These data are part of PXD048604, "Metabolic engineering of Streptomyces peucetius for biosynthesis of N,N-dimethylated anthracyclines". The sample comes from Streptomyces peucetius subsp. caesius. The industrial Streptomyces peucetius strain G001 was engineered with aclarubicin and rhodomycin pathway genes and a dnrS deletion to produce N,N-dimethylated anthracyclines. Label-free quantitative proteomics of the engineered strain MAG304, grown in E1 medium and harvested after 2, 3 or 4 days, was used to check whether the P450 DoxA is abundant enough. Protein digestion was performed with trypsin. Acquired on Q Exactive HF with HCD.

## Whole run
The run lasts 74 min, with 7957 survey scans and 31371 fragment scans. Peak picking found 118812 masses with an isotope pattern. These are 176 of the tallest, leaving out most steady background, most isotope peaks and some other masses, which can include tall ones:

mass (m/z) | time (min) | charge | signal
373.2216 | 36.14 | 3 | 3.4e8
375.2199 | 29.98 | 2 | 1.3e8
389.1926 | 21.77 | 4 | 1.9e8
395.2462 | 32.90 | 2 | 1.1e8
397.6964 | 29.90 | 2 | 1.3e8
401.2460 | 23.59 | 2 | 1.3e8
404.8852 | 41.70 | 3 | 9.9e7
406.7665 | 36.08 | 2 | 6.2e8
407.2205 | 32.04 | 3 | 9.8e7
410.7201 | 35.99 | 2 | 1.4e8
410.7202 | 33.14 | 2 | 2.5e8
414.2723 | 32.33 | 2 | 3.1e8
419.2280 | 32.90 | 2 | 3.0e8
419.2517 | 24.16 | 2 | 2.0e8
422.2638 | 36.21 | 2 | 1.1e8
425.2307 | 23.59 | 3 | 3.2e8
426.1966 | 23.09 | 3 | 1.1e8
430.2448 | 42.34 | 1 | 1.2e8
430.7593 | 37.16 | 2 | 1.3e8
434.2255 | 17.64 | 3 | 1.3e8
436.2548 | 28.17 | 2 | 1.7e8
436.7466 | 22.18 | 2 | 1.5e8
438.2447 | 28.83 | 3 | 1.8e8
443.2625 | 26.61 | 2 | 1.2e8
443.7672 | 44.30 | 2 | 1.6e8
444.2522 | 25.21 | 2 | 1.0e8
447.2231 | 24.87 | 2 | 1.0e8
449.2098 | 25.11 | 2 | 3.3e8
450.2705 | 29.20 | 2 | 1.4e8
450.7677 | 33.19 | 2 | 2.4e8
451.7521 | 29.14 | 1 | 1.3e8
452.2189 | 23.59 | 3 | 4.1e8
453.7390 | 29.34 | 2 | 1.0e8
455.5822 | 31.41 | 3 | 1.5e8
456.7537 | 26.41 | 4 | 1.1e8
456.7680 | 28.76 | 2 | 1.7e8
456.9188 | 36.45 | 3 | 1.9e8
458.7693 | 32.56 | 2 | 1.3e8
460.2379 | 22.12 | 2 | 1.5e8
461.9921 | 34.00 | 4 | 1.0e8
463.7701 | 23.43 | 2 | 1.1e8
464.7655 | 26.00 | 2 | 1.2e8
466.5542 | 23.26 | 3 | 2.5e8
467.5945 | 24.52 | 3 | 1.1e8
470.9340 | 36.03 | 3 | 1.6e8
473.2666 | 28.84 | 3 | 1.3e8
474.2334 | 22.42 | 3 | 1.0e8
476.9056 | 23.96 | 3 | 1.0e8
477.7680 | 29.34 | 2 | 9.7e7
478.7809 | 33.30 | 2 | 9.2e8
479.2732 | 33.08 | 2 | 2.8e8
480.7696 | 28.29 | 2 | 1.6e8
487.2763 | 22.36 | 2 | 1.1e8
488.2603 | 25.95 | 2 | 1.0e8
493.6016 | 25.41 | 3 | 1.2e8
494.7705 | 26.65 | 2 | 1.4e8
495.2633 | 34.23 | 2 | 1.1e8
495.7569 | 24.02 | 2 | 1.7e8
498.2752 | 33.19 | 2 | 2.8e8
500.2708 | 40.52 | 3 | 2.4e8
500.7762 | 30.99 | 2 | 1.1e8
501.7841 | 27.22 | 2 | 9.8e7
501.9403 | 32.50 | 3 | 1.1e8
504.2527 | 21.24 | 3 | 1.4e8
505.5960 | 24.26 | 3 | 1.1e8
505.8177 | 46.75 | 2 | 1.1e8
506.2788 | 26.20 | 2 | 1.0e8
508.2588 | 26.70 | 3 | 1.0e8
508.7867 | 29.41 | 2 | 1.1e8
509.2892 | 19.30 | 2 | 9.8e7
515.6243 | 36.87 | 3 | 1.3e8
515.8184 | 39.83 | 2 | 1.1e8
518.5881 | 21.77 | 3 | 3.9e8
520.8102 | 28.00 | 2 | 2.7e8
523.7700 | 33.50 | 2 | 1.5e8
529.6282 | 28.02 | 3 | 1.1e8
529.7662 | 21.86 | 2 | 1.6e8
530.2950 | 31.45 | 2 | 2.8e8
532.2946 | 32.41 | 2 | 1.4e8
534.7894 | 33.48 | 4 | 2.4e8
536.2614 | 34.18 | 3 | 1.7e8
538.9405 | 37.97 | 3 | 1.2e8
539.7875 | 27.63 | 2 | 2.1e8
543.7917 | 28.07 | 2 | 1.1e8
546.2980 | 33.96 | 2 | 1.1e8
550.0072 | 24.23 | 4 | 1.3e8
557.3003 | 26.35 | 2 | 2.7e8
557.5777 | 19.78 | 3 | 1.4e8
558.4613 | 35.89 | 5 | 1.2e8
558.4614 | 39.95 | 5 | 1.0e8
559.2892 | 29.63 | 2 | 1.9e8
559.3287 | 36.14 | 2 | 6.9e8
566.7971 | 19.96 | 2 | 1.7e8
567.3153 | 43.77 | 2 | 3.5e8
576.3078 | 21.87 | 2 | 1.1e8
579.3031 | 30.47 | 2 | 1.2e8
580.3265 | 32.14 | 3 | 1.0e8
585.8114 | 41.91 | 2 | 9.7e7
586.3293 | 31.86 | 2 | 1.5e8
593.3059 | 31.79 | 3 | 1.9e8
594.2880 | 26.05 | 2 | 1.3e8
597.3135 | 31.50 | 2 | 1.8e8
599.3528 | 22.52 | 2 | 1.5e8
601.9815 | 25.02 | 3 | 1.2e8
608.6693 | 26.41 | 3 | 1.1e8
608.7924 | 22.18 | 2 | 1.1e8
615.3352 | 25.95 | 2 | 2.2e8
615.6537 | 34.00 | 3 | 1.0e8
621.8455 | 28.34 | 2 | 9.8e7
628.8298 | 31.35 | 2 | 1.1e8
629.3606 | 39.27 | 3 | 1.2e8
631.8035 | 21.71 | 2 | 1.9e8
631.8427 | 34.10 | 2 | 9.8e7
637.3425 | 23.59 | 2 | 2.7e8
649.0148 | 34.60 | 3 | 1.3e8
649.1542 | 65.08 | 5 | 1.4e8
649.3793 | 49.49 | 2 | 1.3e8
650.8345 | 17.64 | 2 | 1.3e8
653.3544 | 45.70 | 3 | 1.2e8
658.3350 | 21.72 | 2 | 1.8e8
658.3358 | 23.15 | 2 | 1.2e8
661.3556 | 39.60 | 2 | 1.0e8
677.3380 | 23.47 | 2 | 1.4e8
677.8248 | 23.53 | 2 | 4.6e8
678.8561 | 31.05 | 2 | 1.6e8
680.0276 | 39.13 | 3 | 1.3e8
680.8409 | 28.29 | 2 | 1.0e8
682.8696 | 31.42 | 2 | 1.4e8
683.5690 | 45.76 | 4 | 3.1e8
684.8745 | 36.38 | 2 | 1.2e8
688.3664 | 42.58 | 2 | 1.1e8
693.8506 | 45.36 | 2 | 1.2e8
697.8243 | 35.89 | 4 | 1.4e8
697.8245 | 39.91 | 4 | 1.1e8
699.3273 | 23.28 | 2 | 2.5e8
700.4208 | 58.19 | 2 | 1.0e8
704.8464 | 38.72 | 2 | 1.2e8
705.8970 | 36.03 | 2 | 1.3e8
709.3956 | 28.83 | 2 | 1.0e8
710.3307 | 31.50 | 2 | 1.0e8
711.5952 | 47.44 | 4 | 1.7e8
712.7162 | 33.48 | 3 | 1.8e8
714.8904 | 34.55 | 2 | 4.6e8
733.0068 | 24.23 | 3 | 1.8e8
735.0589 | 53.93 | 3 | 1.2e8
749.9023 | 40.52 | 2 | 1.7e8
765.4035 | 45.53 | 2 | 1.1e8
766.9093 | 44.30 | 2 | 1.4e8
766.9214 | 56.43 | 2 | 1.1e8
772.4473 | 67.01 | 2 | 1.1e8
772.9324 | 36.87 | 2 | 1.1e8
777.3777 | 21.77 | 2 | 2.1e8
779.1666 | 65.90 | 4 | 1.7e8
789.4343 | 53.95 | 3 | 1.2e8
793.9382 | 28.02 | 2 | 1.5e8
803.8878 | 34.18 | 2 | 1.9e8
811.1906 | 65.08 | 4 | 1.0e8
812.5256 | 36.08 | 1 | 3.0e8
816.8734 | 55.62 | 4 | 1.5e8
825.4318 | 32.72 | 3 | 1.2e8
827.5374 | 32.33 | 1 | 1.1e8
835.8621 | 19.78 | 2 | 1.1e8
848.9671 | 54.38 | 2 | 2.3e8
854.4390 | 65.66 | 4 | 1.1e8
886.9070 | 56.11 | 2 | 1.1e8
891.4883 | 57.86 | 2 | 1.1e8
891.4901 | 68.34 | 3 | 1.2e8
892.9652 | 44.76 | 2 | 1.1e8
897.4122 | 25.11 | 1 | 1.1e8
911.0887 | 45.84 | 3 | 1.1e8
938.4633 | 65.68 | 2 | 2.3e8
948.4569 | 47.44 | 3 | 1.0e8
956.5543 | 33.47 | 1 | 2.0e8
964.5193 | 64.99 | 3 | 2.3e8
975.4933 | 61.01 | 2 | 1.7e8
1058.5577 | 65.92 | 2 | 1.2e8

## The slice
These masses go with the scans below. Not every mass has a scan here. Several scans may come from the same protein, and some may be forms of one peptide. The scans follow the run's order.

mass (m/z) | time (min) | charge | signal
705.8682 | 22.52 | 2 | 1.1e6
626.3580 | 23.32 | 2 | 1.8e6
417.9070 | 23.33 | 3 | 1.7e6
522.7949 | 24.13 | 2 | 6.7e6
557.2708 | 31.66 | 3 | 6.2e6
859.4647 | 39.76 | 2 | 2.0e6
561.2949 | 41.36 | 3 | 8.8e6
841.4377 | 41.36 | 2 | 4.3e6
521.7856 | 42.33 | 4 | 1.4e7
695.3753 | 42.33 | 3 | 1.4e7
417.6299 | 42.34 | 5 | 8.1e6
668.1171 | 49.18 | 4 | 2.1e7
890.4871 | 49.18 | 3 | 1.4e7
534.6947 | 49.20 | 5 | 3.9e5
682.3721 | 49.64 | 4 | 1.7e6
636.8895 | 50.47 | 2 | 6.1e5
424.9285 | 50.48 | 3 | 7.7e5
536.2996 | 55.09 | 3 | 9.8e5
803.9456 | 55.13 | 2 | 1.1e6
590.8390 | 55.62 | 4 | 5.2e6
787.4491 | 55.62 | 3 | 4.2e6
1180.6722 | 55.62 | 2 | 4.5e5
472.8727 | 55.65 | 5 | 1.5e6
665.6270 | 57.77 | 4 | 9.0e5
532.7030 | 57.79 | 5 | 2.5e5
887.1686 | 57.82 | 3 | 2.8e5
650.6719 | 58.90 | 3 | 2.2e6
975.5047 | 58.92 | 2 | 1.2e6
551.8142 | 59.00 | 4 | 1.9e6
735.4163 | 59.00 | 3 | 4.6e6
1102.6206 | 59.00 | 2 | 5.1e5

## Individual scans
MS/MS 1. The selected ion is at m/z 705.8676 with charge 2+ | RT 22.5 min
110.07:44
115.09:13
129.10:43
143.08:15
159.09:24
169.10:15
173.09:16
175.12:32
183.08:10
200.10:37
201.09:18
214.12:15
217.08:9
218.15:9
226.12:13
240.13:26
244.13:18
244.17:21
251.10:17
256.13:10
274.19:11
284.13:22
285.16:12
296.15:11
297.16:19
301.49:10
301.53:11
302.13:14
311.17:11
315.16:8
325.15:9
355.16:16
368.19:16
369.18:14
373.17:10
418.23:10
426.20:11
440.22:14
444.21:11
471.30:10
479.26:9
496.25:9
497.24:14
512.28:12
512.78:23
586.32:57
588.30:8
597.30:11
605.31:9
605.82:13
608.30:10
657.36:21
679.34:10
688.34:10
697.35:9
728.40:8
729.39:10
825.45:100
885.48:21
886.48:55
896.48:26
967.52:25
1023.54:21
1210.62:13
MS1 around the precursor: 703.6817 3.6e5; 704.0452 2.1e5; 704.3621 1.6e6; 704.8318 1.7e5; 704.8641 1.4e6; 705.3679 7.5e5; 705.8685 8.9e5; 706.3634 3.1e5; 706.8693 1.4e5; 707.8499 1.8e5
Peak assignments:
ion	m/z
y2	218.15
y4	418.23
y6	586.32
y7	657.36
y8	728.40
y9	825.45
y10	896.48
y11	967.52
y14	1210.62
y14^2	605.82
b2	201.09
b3	302.13
b4	373.17
b5	444.21
y1-H2O	129.10
y14-NH3^2	597.30
b2-H2O	183.08
b3-H2O	284.13
b4-H2O	355.16
b5-H2O	426.20
b6-H2O	497.24
a2	173.09
prec-NH3^2	697.35
int AAA	214.12
int TAA-H2O	226.12
int AAP	240.13
int TAA	244.13
int AAAA	285.16
int AAAP	311.17
int TAAA	315.16
int PAAE	369.18
int PAAEA	440.22
Best match: AETAAAAPAAPAAEAK (confidence 0.99)

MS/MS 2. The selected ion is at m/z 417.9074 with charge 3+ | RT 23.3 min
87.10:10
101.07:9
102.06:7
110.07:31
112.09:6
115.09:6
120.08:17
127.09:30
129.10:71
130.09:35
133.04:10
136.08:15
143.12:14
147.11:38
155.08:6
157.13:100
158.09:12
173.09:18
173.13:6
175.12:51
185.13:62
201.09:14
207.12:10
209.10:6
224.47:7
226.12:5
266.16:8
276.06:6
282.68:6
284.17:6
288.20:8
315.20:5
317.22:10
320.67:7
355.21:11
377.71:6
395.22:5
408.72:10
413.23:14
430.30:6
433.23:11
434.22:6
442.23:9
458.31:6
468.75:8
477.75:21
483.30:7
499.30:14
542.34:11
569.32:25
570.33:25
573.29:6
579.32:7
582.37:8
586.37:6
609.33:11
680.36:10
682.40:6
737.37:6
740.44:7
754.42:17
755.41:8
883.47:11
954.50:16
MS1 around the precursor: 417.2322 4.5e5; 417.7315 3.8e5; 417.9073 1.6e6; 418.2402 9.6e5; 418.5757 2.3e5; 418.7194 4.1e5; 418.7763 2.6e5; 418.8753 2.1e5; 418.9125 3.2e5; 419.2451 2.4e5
Peak assignments:
ion	m/z
y1	147.11
y2	284.17
y3	355.21
y4	483.30
y5	582.37
y7	754.42
y7^2	377.71
y8	883.47
y8^2	442.23
y9	954.50
y9^2	477.75
b2	185.13
y1-H2O	129.10
y1-NH3	130.09
y2-H2O	266.16
y8-H2O^2	433.23
y9-H2O^2	468.75
a2	157.13
int AE-CO	173.09
int AE	201.09
int AH	209.10
Imm-E	102.06
Imm-H	110.07
Best match: LAIAEGDVKAHK (confidence 0.99)

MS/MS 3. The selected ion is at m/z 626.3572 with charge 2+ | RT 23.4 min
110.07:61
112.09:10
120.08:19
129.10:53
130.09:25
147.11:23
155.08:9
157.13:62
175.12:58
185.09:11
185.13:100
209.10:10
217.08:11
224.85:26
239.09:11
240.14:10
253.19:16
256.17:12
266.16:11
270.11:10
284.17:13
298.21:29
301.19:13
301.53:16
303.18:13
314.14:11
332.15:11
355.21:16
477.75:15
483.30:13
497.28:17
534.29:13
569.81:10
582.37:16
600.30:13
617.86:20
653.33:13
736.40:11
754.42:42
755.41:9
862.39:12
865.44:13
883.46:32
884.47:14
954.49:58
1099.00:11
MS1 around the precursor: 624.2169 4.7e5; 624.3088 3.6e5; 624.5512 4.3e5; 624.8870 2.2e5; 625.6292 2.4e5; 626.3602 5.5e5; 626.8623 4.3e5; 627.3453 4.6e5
The same neutral mass as scan 2, in a different charge state and at about the same time. The peaks in common include scan 2's y2, y3, y4, y5, y7, y8, y9 and y9^2.
Peak assignments:
ion	m/z
y1	147.11
y2	284.17
y3	355.21
y4	483.30
y5	582.37
y7	754.42
y8	883.46
y9	954.49
y9^2	477.75
y10^2	534.29
y11^2	569.81
b2	185.13
b3	298.21
y1-H2O	129.10
y1-NH3	130.09
y2-H2O	266.16
y7-H2O	736.40
y8-H2O	865.44
a2	157.13
int AH	209.10
int AIA	256.17
Imm-H	110.07
Best match: LAIAEGDVKAHK (confidence 0.99)

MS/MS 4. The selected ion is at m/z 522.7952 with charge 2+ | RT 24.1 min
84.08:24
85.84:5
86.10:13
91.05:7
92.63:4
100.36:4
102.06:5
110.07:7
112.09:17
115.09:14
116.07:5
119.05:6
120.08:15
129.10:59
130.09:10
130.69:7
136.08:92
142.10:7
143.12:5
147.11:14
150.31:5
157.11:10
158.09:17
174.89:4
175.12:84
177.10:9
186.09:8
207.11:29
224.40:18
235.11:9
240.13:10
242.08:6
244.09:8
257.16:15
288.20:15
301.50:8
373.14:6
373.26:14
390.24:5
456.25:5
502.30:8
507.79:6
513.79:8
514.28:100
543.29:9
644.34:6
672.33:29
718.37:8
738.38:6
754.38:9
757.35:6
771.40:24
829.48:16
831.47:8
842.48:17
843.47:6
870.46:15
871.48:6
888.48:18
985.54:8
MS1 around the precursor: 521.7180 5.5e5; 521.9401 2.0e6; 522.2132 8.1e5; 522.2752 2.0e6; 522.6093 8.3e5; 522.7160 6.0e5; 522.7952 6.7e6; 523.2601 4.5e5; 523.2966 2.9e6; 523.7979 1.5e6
Peak assignments:
ion	m/z
y1	175.12
y3	373.26
y4	502.30
y6	718.37
y7	831.47
y8	888.48
b5	543.29
b6	672.33
b7	771.40
b8	870.46
y1-H2O	157.11
y1-NH3	158.09
y2-NH3	257.16
b7-NH3	754.38
a6	644.34
a8	842.48
prec-H2O^2	513.79
prec-NH3^2	514.28
Imm-L/I	86.10
Imm-E	102.06
Imm-R-NH3	112.09
Best match: RGLSEEVVR (confidence 0.99)

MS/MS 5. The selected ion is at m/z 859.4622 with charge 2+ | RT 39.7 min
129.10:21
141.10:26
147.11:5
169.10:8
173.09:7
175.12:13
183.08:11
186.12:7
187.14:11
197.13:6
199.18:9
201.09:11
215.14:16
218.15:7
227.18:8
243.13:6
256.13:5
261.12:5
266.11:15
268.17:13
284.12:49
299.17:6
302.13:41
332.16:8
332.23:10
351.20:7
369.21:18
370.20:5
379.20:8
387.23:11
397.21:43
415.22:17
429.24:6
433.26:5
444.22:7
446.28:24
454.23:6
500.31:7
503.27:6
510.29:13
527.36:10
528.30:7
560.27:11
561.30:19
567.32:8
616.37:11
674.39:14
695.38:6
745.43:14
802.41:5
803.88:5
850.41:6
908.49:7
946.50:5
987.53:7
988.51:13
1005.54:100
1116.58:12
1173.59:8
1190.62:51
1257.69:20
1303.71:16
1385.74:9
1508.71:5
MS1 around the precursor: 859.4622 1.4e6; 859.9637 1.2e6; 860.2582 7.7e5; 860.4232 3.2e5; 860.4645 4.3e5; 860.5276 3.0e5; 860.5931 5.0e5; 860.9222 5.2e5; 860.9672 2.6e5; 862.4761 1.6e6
Peak assignments: none
Best match: unidentified

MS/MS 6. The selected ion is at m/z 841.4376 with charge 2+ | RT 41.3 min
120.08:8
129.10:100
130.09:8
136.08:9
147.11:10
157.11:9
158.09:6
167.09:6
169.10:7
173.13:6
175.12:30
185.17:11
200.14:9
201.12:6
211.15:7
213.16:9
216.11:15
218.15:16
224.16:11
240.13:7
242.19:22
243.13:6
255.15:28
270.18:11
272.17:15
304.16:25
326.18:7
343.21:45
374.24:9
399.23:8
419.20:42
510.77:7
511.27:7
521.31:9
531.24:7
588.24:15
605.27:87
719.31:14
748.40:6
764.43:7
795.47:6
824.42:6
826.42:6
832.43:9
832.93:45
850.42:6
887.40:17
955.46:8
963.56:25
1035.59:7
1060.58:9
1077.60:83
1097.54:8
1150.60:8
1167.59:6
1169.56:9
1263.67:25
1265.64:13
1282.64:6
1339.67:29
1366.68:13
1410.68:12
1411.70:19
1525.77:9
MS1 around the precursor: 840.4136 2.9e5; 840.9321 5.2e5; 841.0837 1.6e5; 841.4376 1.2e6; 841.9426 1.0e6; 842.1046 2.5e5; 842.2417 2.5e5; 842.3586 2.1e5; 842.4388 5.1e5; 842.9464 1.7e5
Peak assignments:
ion	m/z
y1	175.12
y2	272.17
y3	343.21
y7	795.47
y9	963.56
y10	1077.60
y12	1263.67
y14	1525.77
b3	419.20
b5	605.27
b6	719.31
b8	887.40
b10	1097.54
b12	1339.67
b13	1410.68
y1-H2O	157.11
y1-NH3	158.09
y2-NH3	255.15
y3-NH3	326.18
y10-NH3	1060.58
b5-NH3	588.24
prec-H2O^2	832.43
prec-NH3^2	832.93
int PA	169.10
int PL	211.15
int IE	243.13
Imm-F	120.08
b13 13C	1411.70
Best match: RFDADNPAPLIEAPR (confidence 0.99)

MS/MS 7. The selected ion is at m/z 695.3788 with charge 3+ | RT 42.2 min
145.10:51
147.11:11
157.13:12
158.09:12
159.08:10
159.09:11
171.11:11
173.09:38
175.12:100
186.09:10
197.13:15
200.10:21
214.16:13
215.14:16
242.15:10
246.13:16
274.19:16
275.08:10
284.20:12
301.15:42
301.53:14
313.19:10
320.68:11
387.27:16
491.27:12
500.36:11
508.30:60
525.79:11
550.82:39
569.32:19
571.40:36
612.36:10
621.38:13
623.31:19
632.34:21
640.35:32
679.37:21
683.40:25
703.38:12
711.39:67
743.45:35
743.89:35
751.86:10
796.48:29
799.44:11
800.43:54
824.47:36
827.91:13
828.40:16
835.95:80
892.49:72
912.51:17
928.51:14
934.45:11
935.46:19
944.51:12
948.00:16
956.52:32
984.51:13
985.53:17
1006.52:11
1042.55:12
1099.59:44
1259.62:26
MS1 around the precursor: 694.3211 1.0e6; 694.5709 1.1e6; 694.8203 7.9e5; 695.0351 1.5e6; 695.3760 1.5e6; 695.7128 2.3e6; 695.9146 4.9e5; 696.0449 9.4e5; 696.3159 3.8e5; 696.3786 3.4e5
Peak assignments:
ion	m/z
y1	175.12
y4	508.30
y5	621.38
y7	944.51
y8^2	550.82
y11^2	679.37
y12^2	743.89
y13^2	800.43
y14^2	835.95
y15^2	892.49
y16^2	956.52
b2	173.09
b3	301.15
b10	984.51
y1-NH3	158.09
y4-NH3	491.27
y16-NH3^2	948.00
a2	145.10
int PV	197.13
int AQ	200.10
int QL-CO	214.16
int QL	242.15
int AQL	313.19
Imm-W	159.09
Best match: TAQLALEAADRHWIPVHR (confidence 0.99)

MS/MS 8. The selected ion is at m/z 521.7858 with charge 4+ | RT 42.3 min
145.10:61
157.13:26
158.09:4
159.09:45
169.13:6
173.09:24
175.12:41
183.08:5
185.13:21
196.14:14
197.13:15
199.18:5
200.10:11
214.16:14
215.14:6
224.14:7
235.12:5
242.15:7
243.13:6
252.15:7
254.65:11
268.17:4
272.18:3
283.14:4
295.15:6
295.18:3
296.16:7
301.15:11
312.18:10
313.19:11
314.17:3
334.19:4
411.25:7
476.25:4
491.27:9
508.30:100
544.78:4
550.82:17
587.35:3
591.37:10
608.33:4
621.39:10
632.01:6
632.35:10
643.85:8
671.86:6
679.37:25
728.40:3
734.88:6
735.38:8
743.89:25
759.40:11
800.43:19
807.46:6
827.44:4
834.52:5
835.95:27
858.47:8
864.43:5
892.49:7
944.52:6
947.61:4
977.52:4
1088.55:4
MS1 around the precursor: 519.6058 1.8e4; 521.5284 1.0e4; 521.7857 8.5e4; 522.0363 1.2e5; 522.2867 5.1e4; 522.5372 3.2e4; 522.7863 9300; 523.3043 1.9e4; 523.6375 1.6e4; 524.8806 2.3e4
The same neutral mass as scan 7, at another charge and at about the same time. Shared peaks include that scan's y5, y7, y8^2, y11^2, y12^2, y13^2, y14^2 and y15^2.
Peak assignments:
ion	m/z
y1	175.12
y2	312.18
y3	411.25
y4	508.30
y4^2	254.65
y5	621.39
y6	807.46
y7	944.52
y8^2	550.82
y9^2	608.33
y10^2	643.85
y11^2	679.37
y12^2	743.89
y13^2	800.43
y14^2	835.95
y15^2	892.49
b2	173.09
b3	301.15
y1-NH3	158.09
y2-NH3	295.15
y4-NH3	491.27
y12-H2O^2	734.88
y12-NH3^2	735.38
b3-H2O	283.14
a2	145.10
int LA-CO	157.13
int PV-CO	169.13
int LA	185.13
int PV	197.13
int AQ	200.10
int QL-CO	214.16
int LE-CO	215.14
int QL	242.15
int LE	243.13
int AQL	313.19
int PVH	334.19
Imm-W	159.09
Best match: TAQLALEAADRHWIPVHR (confidence 0.99)

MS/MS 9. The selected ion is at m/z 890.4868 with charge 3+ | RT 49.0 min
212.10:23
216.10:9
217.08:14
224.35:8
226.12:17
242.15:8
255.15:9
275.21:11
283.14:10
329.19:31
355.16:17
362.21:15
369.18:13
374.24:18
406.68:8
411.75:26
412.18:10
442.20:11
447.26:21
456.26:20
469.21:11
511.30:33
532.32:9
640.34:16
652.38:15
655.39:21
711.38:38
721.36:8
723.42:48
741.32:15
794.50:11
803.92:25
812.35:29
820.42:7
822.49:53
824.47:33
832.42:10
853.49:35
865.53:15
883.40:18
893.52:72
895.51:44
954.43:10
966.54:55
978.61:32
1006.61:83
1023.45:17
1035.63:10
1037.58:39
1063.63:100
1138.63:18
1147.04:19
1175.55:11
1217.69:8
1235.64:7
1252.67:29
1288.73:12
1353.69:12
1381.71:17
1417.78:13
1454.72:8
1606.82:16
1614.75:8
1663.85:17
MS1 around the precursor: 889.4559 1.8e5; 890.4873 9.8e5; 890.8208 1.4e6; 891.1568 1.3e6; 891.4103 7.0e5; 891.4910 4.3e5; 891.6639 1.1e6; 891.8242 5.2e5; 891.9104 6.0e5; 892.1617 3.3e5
Peak assignments:
ion	m/z
y4	374.24
y5	511.30
y6	640.34
y7	711.38
y8	824.47
y9	895.51
y10	966.54
y11	1037.58
y12	1138.63
y13	1252.67
y14	1381.71
y17	1606.82
y17^2	803.92
y18	1663.85
y18^2	832.42
b4	456.26
b6	652.38
b7	723.42
b7^2	362.21
b8	822.49
b8^2	411.75
b9	893.52
b9^2	447.26
b10	1006.61
b11	1063.63
b11^2	532.32
b15	1417.78
y13-NH3	1235.64
a10	978.61
a11	1035.63
int GPG	212.10
int NT	216.10
int PGA	226.12
int AVA	242.15
int GPGA	283.14
int PGAE	355.16
Best match: RIGEPVAVALGPGAENTAAALAEHGAVK (confidence 0.99)
Apparently also in the isolation window: STHAGSEAAAASVEPGVDYFC(cam)TGPC(cam)WPTPTKPGR, charge 4, m/z 891.16; its peaks: y3 329.19, y6 655.39, b8 741.32, b9 812.35, y8 853.49, b10 883.40, b11 954.43, y13 1454.72, y14 1614.75

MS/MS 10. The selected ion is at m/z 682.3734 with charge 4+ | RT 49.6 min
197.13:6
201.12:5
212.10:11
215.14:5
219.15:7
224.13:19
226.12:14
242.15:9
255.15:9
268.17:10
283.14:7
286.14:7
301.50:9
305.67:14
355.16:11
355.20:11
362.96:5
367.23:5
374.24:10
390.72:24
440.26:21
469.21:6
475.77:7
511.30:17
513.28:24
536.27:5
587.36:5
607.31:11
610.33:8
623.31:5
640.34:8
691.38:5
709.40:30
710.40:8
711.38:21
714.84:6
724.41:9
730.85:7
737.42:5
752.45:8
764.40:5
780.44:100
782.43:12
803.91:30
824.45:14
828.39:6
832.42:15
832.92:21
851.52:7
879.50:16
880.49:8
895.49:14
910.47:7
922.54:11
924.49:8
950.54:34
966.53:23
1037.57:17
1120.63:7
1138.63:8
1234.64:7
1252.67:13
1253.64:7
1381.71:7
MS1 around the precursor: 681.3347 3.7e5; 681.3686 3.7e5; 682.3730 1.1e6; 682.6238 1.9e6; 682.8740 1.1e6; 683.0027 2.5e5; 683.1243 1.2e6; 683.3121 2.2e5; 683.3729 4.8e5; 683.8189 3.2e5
Relative to scan 9, this peptide measures about 57.03 Da heavier. The peaks in common include scan 9's y9, y10, y11, y12, y13, y14, y17^2 and y18^2. Shifted by that mass, divided by the ion's charge: scan 9's b4 to 513.28, b6 to 709.40, b7 to 780.44, b7^2 to 390.72, b8 to 879.50.
Peak assignments:
ion	m/z
y4	374.24
y5	511.30
y6	640.34
y7	711.38
y8	824.45
y9	895.49
y10	966.53
y11	1037.57
y12	1138.63
y13	1252.67
y14	1381.71
y17^2	803.91
y17^3	536.27
y18^2	832.42
y20^2	924.49
b4	513.28
b5	610.33
b5^2	305.67
b6	709.40
b6^2	355.20
b7	780.44
b7^2	390.72
b8	879.50
b8^2	440.26
b9	950.54
b9^2	475.77
b11	1120.63
y6-NH3	623.31
y13-H2O	1234.64
b6-H2O	691.38
a7	752.45
int PV	197.13
int GPG	212.10
int PGA	226.12
int AVA	242.15
int PVA	268.17
int GPGA	283.14
int PGAE	355.16
int PVAV	367.23
int PGAEN	469.21
y18^2 13C	832.92
Best match: (cam)-RIGEPVAVALGPGAENTAAALAEHGAVK (confidence 0.70)

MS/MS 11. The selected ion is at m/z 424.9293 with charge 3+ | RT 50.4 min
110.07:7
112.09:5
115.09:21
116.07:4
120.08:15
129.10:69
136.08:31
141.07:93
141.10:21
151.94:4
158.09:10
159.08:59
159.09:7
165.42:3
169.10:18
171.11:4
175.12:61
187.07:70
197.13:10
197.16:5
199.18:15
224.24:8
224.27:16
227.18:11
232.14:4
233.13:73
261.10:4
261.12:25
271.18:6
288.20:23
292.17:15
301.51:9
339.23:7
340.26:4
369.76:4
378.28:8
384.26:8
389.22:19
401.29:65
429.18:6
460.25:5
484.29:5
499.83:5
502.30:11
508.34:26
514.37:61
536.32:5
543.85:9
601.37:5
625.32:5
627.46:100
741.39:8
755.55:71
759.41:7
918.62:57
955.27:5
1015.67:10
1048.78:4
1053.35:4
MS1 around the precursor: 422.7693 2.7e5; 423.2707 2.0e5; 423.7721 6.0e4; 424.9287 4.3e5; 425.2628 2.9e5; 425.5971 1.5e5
Peak assignments:
ion	m/z
y1	175.12
y2	288.20
y3	401.29
y4	514.37
y5	627.46
y6	755.55
y6^2	378.28
y7	918.62
y8	1015.67
y8^2	508.34
y8^3	339.23
y9^2	543.85
y10^2	601.37
b2	187.07
b7	759.41
y1-NH3	158.09
y2-NH3	271.18
y3-NH3	384.26
y6-NH3^2	369.76
b7-H2O	741.39
a2	159.08
int AP-CO	141.10
int AP	169.10
int LI-CO	199.18
int LI	227.18
int PY-CO	233.13
int PY	261.12
int YK	292.17
int LIL	340.26
int PYK	389.22
int APYK	460.25
int PYKL	502.30
Imm-R-NH3	112.09
Imm-Y	136.08
Best match: ADAPYKLILLR (confidence 0.99)

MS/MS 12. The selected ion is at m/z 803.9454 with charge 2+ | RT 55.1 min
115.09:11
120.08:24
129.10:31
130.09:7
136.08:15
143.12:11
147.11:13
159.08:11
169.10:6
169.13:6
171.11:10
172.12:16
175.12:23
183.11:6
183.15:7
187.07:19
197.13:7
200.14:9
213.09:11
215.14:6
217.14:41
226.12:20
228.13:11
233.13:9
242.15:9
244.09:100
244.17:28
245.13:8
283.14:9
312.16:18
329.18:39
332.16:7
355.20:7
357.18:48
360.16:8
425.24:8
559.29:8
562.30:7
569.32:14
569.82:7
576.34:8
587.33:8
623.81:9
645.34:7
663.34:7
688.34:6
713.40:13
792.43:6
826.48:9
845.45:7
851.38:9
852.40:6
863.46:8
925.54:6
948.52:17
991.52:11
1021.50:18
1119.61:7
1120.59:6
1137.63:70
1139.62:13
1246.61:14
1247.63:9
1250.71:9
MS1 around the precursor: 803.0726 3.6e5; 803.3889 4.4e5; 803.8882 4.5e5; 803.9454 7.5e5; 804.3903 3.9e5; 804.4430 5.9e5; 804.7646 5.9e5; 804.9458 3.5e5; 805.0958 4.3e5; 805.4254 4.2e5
Peak assignments:
ion	m/z
y1	147.11
y5	576.34
y6	713.40
y7	826.48
y8	925.54
y10	1137.63
y10^2	569.32
y11	1250.71
b2	187.07
b3	244.09
b4	357.18
y1-H2O	129.10
y1-NH3	130.09
y10-H2O	1119.61
y10-NH3	1120.59
a2	159.08
a4	329.18
int AGL	242.15
int PDV	312.16
int LPDV	425.24
int PDVLH	562.30
Best match: DAGLLPDVLHTSLQK (confidence 0.99)
Apparently also in the isolation window: MLDPQGLYEWEPK, charge 2, m/z 803.39; its peaks: y2 244.17, b2 245.13, b3 360.16, y4 559.29, y8 1021.50, y10 1246.61

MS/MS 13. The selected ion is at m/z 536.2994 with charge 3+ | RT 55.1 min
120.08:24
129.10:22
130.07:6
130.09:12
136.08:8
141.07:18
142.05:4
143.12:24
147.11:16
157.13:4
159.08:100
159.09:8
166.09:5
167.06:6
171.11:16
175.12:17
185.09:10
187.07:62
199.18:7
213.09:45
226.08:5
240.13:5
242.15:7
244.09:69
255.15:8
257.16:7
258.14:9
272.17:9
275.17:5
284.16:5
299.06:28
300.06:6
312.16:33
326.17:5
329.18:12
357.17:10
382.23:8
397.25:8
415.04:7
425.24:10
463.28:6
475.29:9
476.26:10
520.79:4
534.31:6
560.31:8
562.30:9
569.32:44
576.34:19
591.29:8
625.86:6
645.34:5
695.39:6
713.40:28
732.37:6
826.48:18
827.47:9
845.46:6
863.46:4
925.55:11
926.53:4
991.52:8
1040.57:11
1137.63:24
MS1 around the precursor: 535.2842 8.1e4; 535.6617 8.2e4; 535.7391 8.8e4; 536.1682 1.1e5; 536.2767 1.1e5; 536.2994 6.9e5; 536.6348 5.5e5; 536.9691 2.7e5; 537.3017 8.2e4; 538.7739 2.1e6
Same neutral mass as scan 12, in a different charge state and at about the same time. The peaks in common include that scan's b3, y1, y5, y6, y7, y8, y10 and y10^2.
Peak assignments:
ion	m/z
y1	147.11
y2	275.17
y4	475.29
y5	576.34
y6	713.40
y7	826.48
y8	925.55
y8^2	463.28
y9	1040.57
y9^2	520.79
y10	1137.63
y10^2	569.32
y11^2	625.86
b2	187.07
b3	244.09
y1-H2O	129.10
y1-NH3	130.09
y2-H2O	257.16
y2-NH3	258.14
y6-H2O	695.39
y10-H2O^2	560.31
b3-H2O	226.08
a2	159.08
int GL-CO	143.12
int GL	171.11
int PD-CO	185.09
int PD	213.09
int LQ	242.15
int PDV	312.16
int LPD	326.17
int SLQ	329.18
int LPDV	425.24
int PDVLH	562.30
Best match: DAGLLPDVLHTSLQK (confidence 0.99)

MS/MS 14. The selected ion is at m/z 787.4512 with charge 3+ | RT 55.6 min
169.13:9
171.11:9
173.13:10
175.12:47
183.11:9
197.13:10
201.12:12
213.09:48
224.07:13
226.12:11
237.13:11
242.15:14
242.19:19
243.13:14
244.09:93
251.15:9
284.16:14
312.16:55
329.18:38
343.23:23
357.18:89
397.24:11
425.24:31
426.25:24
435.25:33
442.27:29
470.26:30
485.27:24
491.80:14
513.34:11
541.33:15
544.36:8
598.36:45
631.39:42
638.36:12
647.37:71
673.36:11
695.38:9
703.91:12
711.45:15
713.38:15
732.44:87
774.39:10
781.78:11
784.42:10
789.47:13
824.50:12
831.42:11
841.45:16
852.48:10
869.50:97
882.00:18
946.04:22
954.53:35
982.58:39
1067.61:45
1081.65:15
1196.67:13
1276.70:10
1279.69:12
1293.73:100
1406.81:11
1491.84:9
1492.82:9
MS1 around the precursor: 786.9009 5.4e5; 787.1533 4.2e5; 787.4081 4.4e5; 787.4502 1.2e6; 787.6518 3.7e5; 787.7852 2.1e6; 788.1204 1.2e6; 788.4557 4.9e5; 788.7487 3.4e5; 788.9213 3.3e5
Peak assignments:
ion	m/z
y1	175.12
y4	544.36
y5	631.39
y6	732.44
y7	869.50
y7^2	435.25
y8	982.58
y8^2	491.80
y9	1081.65
y9^2	541.33
y10	1196.67
y11	1293.73
y11^2	647.37
y12	1406.81
y12^2	703.91
y16^2	882.00
y17^2	946.04
b3	244.09
b4	357.18
b5	470.26
b6	598.36
b7	713.38
b8	784.42
b9	841.45
b10	954.53
b11	1067.61
b13	1279.69
b15	1491.84
y7-NH3	852.48
y7-H2O^2	426.25
y11-NH3	1276.70
y11-H2O^2	638.36
b7-H2O	695.38
a4	329.18
a5	442.27
prec-NH3^3	781.78
int GL	171.11
int SL-CO	173.13
int SL-H2O	183.11
int SL	201.12
int PD	213.09
int LQ	242.15
int LK	242.19
int EL	243.13
int LH	251.15
int PDV	312.16
int LPDV	425.24
Best match: GGELLKDAGLLPDVLHTSLQKR (confidence 0.99)

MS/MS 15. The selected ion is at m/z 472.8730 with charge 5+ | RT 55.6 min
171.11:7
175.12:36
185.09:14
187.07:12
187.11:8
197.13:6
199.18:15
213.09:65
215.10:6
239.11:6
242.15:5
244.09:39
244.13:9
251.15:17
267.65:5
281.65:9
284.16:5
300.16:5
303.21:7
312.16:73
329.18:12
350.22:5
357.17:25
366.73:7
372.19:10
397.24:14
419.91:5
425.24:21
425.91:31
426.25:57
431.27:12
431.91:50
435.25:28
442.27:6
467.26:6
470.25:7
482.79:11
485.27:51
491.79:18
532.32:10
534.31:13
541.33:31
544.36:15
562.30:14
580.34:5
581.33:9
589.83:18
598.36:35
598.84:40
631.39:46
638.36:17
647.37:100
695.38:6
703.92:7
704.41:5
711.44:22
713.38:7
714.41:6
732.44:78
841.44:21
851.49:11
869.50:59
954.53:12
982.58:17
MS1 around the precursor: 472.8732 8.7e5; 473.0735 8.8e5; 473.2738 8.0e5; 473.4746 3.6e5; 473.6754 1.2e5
The same neutral mass as scan 14, in a different charge state and at about the same time. Shared peaks include that scan's y6, y7, y7^2, y8, y8^2, y9^2, y11^2 and y12^2.
Peak assignments:
ion	m/z
y1	175.12
y2	303.21
y3	431.27
y4	544.36
y5	631.39
y6	732.44
y6^2	366.73
y7	869.50
y7^2	435.25
y8	982.58
y8^2	491.79
y9^2	541.33
y10^2	598.84
y11^2	647.37
y11^3	431.91
y12^2	703.92
b3	244.09
b4	357.17
b6	598.36
b9	841.44
b10	954.53
b11^2	534.31
y7-H2O	851.49
y7-H2O^2	426.25
y8-H2O^2	482.79
y9-H2O^2	532.32
y10-H2O^2	589.83
y11-H2O^2	638.36
b6-H2O	580.34
b6-NH3	581.33
b7-H2O	695.38
a4	329.18
int GL	171.11
int PD-CO	185.09
int GE	187.07
int DV-CO	187.11
int PD	213.09
int DV	215.10
int HT	239.11
int LQ	242.15
int KD	244.13
int LH	251.15
int GEL	300.16
int PDV	312.16
int VLH	350.22
int KDAG	372.19
int LPDV	425.24
int PDVLH	562.30
Best match: GGELLKDAGLLPDVLHTSLQKR (confidence 0.99)

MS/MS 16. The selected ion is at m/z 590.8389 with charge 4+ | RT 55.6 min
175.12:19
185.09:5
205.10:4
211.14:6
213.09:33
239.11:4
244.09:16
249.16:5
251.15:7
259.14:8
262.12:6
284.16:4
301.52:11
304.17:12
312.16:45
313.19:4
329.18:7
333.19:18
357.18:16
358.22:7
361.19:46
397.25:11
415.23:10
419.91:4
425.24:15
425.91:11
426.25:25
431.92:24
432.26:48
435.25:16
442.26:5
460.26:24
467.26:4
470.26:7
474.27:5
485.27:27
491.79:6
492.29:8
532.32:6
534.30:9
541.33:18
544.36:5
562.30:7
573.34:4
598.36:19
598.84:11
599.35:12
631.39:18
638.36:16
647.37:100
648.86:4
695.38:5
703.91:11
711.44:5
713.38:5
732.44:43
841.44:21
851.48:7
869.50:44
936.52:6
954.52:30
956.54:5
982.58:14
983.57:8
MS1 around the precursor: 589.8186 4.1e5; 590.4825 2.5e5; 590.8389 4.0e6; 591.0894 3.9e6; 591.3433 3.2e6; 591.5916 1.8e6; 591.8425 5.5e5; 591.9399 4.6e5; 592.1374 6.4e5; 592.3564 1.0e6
The same neutral mass as scan 15, at another charge and at about the same time. Shared peaks include that scan's y7^2, y8, y8^2, y9^2, y10^2, y11^2, y11^3 and y12^2.
Peak assignments:
ion	m/z
y1	175.12
y4	544.36
y5	631.39
y6	732.44
y7	869.50
y7^2	435.25
y8	982.58
y8^2	491.79
y9^2	541.33
y10^2	598.84
y11^2	647.37
y11^3	431.92
y12^2	703.91
b3	244.09
b4	357.18
b5	470.26
b6	598.36
b7	713.38
b9	841.44
b10	954.52
b11^2	534.30
y7-H2O	851.48
y7-H2O^2	426.25
y9-H2O^2	532.32
y11-H2O^2	638.36
b7-H2O	695.38
b10-H2O	936.52
b19-H2O^2	956.54
a4	329.18
int PD-CO	185.09
int LP	211.14
int PD	213.09
int HT	239.11
int LH	251.15
int PDV	312.16
int LPDV	425.24
int PDVLH	562.30
Best match: GGELLKDAGLLPDVLHTSLQKR (confidence 0.99)

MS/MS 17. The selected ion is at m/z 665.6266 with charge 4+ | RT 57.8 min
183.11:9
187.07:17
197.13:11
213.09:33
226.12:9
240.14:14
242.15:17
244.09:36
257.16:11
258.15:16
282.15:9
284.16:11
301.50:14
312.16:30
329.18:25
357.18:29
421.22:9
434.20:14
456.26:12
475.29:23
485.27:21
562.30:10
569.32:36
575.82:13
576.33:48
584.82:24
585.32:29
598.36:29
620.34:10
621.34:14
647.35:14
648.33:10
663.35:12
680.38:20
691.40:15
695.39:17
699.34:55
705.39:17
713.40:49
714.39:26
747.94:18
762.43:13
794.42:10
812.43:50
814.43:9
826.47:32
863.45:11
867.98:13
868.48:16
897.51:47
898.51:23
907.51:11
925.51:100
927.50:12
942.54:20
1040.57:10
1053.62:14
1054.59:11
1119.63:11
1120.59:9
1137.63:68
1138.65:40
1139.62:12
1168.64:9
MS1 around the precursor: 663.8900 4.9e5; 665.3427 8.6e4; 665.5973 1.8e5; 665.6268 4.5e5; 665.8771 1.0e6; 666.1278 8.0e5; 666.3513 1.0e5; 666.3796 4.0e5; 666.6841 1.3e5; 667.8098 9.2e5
Compared with scan 13, the neutral mass is about 1052.60 Da heavier. The peaks in common include scan 13's y4, y5, y6, y7, y9, y10 and y10^2.
Peak assignments:
ion	m/z
y4	475.29
y5	576.33
y6	713.40
y7	826.47
y9	1040.57
y10	1137.63
y10^2	569.32
b4	456.26
b7	699.34
b8	812.43
b9	925.51
b10	1053.62
b11	1168.64
b11^2	584.82
b12^2	620.34
b14^2	705.39
b17^2	867.98
b20^3	695.39
y2-H2O	257.16
y2-NH3	258.15
y10-H2O	1119.63
y10-NH3	1120.59
b3-H2O	282.15
b8-H2O	794.42
b9-H2O	907.51
b11-H2O^2	575.82
a9	897.51
int GE	187.07
int PD	213.09
int LQ	242.15
int GGE	244.09
int PDV	312.16
int SLQ	329.18
int GGEL	357.18
int PDVLH	562.30
int PDVLHT	663.35
b11^2 13C	585.32
b17^2 13C	868.48
Best match: EAVRGGELLKDAGLLPDVLHTSLQK (confidence 0.99)

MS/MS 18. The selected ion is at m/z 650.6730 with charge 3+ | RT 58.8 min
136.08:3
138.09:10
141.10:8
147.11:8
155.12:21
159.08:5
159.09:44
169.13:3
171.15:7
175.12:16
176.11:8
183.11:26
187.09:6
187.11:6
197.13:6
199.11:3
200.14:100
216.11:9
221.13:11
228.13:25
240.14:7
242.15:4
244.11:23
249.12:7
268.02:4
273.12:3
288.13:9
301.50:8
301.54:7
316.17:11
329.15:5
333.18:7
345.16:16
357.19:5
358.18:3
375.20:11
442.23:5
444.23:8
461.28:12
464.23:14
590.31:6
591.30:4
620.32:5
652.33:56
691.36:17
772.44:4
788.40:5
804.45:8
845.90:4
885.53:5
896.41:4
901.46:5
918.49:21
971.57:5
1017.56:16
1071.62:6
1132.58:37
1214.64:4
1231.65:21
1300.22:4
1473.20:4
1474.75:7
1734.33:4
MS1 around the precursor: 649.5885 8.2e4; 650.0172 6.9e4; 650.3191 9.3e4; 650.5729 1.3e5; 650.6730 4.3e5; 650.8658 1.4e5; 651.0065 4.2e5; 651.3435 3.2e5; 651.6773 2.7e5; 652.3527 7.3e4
Peak assignments:
ion	m/z
y1	147.11
y3	333.18
y4	461.28
y5	590.31
y6	691.36
y7	804.45
y8	918.49
y9	1017.56
y10	1132.58
y11	1231.65
y13	1474.75
y14^2	788.40
b2	228.13
b3	375.20
y8-NH3	901.46
y11-NH3	1214.64
b3-H2O	357.19
b3-NH3	358.18
a2	200.14
int TG	159.08
int GW-CO	216.11
int FT-CO	221.13
int GW	244.11
int FT	249.12
int DVN	329.15
int TGW	345.16
int DVNL	442.23
int TGWV	444.23
Imm-W	159.09
Best match: NLFTGWVDVNLTEKGEK (confidence 0.99)

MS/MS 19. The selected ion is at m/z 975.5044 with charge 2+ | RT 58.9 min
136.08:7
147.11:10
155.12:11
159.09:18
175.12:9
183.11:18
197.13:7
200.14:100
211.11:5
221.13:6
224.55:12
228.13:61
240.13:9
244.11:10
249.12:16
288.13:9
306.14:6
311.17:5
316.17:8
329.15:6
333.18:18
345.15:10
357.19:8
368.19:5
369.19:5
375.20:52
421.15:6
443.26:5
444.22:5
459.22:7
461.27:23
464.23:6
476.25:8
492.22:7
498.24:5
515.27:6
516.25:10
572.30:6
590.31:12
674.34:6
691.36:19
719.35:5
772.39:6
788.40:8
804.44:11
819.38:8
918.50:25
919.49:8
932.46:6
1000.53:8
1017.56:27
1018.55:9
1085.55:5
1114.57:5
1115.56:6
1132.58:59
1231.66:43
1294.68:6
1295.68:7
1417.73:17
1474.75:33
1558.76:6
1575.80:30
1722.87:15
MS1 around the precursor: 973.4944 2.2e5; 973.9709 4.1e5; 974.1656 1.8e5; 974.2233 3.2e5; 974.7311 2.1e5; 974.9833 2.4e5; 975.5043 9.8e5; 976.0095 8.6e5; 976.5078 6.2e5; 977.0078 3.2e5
Same neutral mass as scan 18, at another charge and at about the same time. Shared peaks include that scan's y6, y7, y8, y9, y10, y11, y13 and y14^2.
Peak assignments:
ion	m/z
y1	147.11
y3	333.18
y4	461.27
y5	590.31
y6	691.36
y7	804.44
y8	918.50
y9	1017.56
y10	1132.58
y11	1231.66
y12	1417.73
y13	1474.75
y14	1575.80
y14^2	788.40
y15	1722.87
b2	228.13
b3	375.20
b4	476.25
b6	719.35
y4-H2O	443.26
y5-H2O	572.30
y6-NH3	674.34
y9-NH3	1000.53
y10-H2O	1114.57
y10-NH3	1115.56
y14-NH3	1558.76
b2-NH3	211.11
b3-H2O	357.19
b4-NH3	459.22
b5-H2O	515.27
b5-NH3	516.25
a2	200.14
int FT-CO	221.13
int GW	244.11
int FT	249.12
int FTG-H2O	288.13
int FTG	306.14
int DVN	329.15
int TGW	345.15
int FTGW	492.22
Imm-W	159.09
Best match: NLFTGWVDVNLTEKGEK (confidence 0.99)

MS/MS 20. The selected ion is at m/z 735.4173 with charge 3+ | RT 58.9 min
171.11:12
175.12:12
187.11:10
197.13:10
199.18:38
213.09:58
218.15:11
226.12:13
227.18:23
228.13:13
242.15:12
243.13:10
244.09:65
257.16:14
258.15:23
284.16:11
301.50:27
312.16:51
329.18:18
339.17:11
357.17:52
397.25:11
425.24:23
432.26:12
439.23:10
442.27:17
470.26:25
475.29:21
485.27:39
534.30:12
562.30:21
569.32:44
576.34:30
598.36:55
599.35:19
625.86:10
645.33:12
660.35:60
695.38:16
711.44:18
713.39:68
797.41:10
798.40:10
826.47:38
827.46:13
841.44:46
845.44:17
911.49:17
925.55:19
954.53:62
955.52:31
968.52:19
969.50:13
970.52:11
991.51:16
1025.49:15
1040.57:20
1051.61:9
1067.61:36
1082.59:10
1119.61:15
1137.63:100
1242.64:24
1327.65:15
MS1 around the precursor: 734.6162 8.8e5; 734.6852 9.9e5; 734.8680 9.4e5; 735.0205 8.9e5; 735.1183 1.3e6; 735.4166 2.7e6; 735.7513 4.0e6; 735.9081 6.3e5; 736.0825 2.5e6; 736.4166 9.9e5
Compared with scan 16, this peptide measures about 156.10 Da lighter. Recurring here: scan 16's b3, b4, b5, b6, b7, b9, b10 and b11^2. Moved by the same mass, divided by the ion's charge: scan 16's y5 to 475.29 (y4 here), y6 to 576.34 (y5 here), y8 to 826.47 (y7 here), y11^2 to 569.32 (y10^2 here), y12^2 to 625.86 (y11^2 here).
Peak assignments:
ion	m/z
y4	475.29
y5	576.34
y7	826.47
y8	925.55
y9	1040.57
y10	1137.63
y10^2	569.32
y11^2	625.86
b3	244.09
b4	357.17
b5	470.26
b6	598.36
b7	713.39
b9	841.44
b10	954.53
b11	1067.61
b11^2	534.30
y2-H2O	257.16
y2-NH3	258.15
y10-H2O	1119.61
b4-H2O	339.17
b7-H2O	695.38
a4	329.18
a5	442.27
int GL	171.11
int LL-CO	199.18
int PD	213.09
int LL	227.18
int LQ	242.15
int EL	243.13
int PDV	312.16
int LPDV	425.24
int LHTS	439.23
int PDVLH	562.30
Best match: GGELLKDAGLLPDVLHTSLQK (confidence 0.99)

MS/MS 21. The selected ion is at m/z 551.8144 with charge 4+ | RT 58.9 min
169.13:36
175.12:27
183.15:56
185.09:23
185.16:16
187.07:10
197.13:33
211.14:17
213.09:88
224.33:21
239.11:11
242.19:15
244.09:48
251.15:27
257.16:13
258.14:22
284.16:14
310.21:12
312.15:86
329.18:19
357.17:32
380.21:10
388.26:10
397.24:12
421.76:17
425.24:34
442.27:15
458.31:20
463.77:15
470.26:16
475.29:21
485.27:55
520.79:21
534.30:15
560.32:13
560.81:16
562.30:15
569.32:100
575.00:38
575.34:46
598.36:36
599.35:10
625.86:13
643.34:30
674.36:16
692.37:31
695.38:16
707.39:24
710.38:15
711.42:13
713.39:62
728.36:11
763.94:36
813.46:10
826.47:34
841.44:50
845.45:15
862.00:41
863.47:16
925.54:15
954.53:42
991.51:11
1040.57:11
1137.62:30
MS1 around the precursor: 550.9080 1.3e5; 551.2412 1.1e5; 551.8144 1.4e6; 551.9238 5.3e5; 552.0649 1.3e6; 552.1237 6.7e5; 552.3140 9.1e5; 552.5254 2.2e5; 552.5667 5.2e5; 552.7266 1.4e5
Same neutral mass as scan 20, in a different charge state and at about the same time. Recurring here: that scan's b11^2, y4, y7, y8, y9, y10, y10^2 and y11^2.
Peak assignments:
ion	m/z
y3	388.26
y4	475.29
y7	826.47
y8	925.54
y9	1040.57
y9^2	520.79
y10	1137.62
y10^2	569.32
y11^2	625.86
b3	244.09
b4	357.17
b5	470.26
b6	598.36
b7	713.39
b9	841.44
b10	954.53
b11^2	534.30
y2-H2O	257.16
y2-NH3	258.14
y10-H2O^2	560.32
y10-NH3^2	560.81
b7-H2O	695.38
a4	329.18
a5	442.27
int PDV	312.15
int LPDV	425.24
int PDVLH	562.30
Best match: GGELLKDAGLLPDVLHTSLQK (confidence 0.99)

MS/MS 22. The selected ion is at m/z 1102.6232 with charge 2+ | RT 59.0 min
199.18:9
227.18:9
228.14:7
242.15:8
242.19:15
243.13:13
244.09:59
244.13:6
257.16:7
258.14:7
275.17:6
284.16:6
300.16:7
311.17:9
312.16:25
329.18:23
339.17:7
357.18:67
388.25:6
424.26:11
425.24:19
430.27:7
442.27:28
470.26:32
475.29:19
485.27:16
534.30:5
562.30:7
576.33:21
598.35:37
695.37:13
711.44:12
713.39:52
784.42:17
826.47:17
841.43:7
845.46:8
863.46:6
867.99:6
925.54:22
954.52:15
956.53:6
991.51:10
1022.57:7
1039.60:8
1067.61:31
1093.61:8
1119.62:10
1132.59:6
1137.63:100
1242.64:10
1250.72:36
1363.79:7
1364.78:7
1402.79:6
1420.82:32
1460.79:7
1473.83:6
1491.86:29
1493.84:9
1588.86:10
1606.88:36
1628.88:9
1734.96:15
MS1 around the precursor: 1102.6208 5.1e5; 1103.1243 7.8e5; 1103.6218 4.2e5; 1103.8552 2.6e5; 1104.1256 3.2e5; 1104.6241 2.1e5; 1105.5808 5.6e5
The same neutral mass as scan 20, in a different charge state and at about the same time. Shared peaks include scan 20's b10, b11, b11^2, y4, y5, y7, y8 and y10.
Peak assignments:
ion	m/z
y2	275.17
y3	388.25
y4	475.29
y5	576.33
y7	826.47
y8	925.54
y10	1137.63
y11	1250.72
y12	1363.79
y13	1420.82
y15	1606.88
y16	1734.96
y16^2	867.99
b3	244.09
b4	357.18
b5	470.26
b6	598.35
b7	713.39
b8	784.42
b9	841.43
b10	954.52
b11	1067.61
b11^2	534.30
b15	1491.86
b16	1628.88
y2-H2O	257.16
y2-NH3	258.14
y9-H2O	1022.57
y10-H2O	1119.62
y13-H2O	1402.79
y15-H2O	1588.86
b4-H2O	339.17
b7-H2O	695.37
b15-H2O	1473.83
b19-H2O^2	956.53
a4	329.18
a5	442.27
prec-H2O^2	1093.61
int LL-CO	199.18
int LL	227.18
int LQ	242.15
int LK	242.19
int EL	243.13
int KD	244.13
int GEL	300.16
int PDV	312.16
int LPDV	425.24
Best match: GGELLKDAGLLPDVLHTSLQK (confidence 0.99)

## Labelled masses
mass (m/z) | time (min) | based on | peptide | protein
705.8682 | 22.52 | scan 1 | AETAAAAPAAPAAEAK | -
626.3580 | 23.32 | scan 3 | LAIAEGDVKAHK | -
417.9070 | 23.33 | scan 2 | LAIAEGDVKAHK | -
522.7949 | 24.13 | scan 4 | RGLSEEVVR | -
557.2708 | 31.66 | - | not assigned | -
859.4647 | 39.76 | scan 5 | not assigned | -
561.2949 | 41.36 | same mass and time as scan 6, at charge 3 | RFDADNPAPLIEAPR | -
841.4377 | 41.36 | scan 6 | RFDADNPAPLIEAPR | -
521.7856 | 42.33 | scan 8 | TAQLALEAADRHWIPVHR | gpmA
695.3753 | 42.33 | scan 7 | TAQLALEAADRHWIPVHR | gpmA
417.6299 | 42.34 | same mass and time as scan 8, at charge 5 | TAQLALEAADRHWIPVHR | gpmA
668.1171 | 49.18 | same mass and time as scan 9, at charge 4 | RIGEPVAVALGPGAENTAAALAEHGAVK | -
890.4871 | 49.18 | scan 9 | RIGEPVAVALGPGAENTAAALAEHGAVK | -
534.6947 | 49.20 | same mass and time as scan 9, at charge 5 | RIGEPVAVALGPGAENTAAALAEHGAVK | -
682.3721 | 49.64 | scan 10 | (cam)-RIGEPVAVALGPGAENTAAALAEHGAVK (uncertain) | -
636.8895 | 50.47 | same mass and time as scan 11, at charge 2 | ADAPYKLILLR | gpmA
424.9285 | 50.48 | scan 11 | ADAPYKLILLR | gpmA
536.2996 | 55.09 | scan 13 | DAGLLPDVLHTSLQK | gpmA
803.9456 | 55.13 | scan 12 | DAGLLPDVLHTSLQK | gpmA
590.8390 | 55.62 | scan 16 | GGELLKDAGLLPDVLHTSLQKR | gpmA
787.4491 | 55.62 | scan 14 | GGELLKDAGLLPDVLHTSLQKR | gpmA
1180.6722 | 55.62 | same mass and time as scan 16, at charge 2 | GGELLKDAGLLPDVLHTSLQKR | gpmA
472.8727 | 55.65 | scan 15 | GGELLKDAGLLPDVLHTSLQKR | gpmA
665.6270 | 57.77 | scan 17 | EAVRGGELLKDAGLLPDVLHTSLQK | gpmA
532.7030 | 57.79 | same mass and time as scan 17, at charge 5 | EAVRGGELLKDAGLLPDVLHTSLQK | gpmA
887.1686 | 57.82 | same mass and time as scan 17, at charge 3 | EAVRGGELLKDAGLLPDVLHTSLQK | gpmA
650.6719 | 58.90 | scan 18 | NLFTGWVDVNLTEKGEK | gpmA
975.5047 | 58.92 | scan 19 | NLFTGWVDVNLTEKGEK | gpmA
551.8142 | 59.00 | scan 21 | GGELLKDAGLLPDVLHTSLQK | gpmA
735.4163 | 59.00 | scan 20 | GGELLKDAGLLPDVLHTSLQK | gpmA
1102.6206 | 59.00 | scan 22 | GGELLKDAGLLPDVLHTSLQK | gpmA

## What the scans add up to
- Scans 7, 8, 11, 12, 13, 14, 15, 16, 17, 18, 19, 20, 21 and 22: 7 peptides of 2,3-bisphosphoglycerate-dependent phosphoglycerate mutase (gpmA, A0ABY6I7I8). These scans cover residues 2-12, 22-64 and 68-85 of its 253 residues.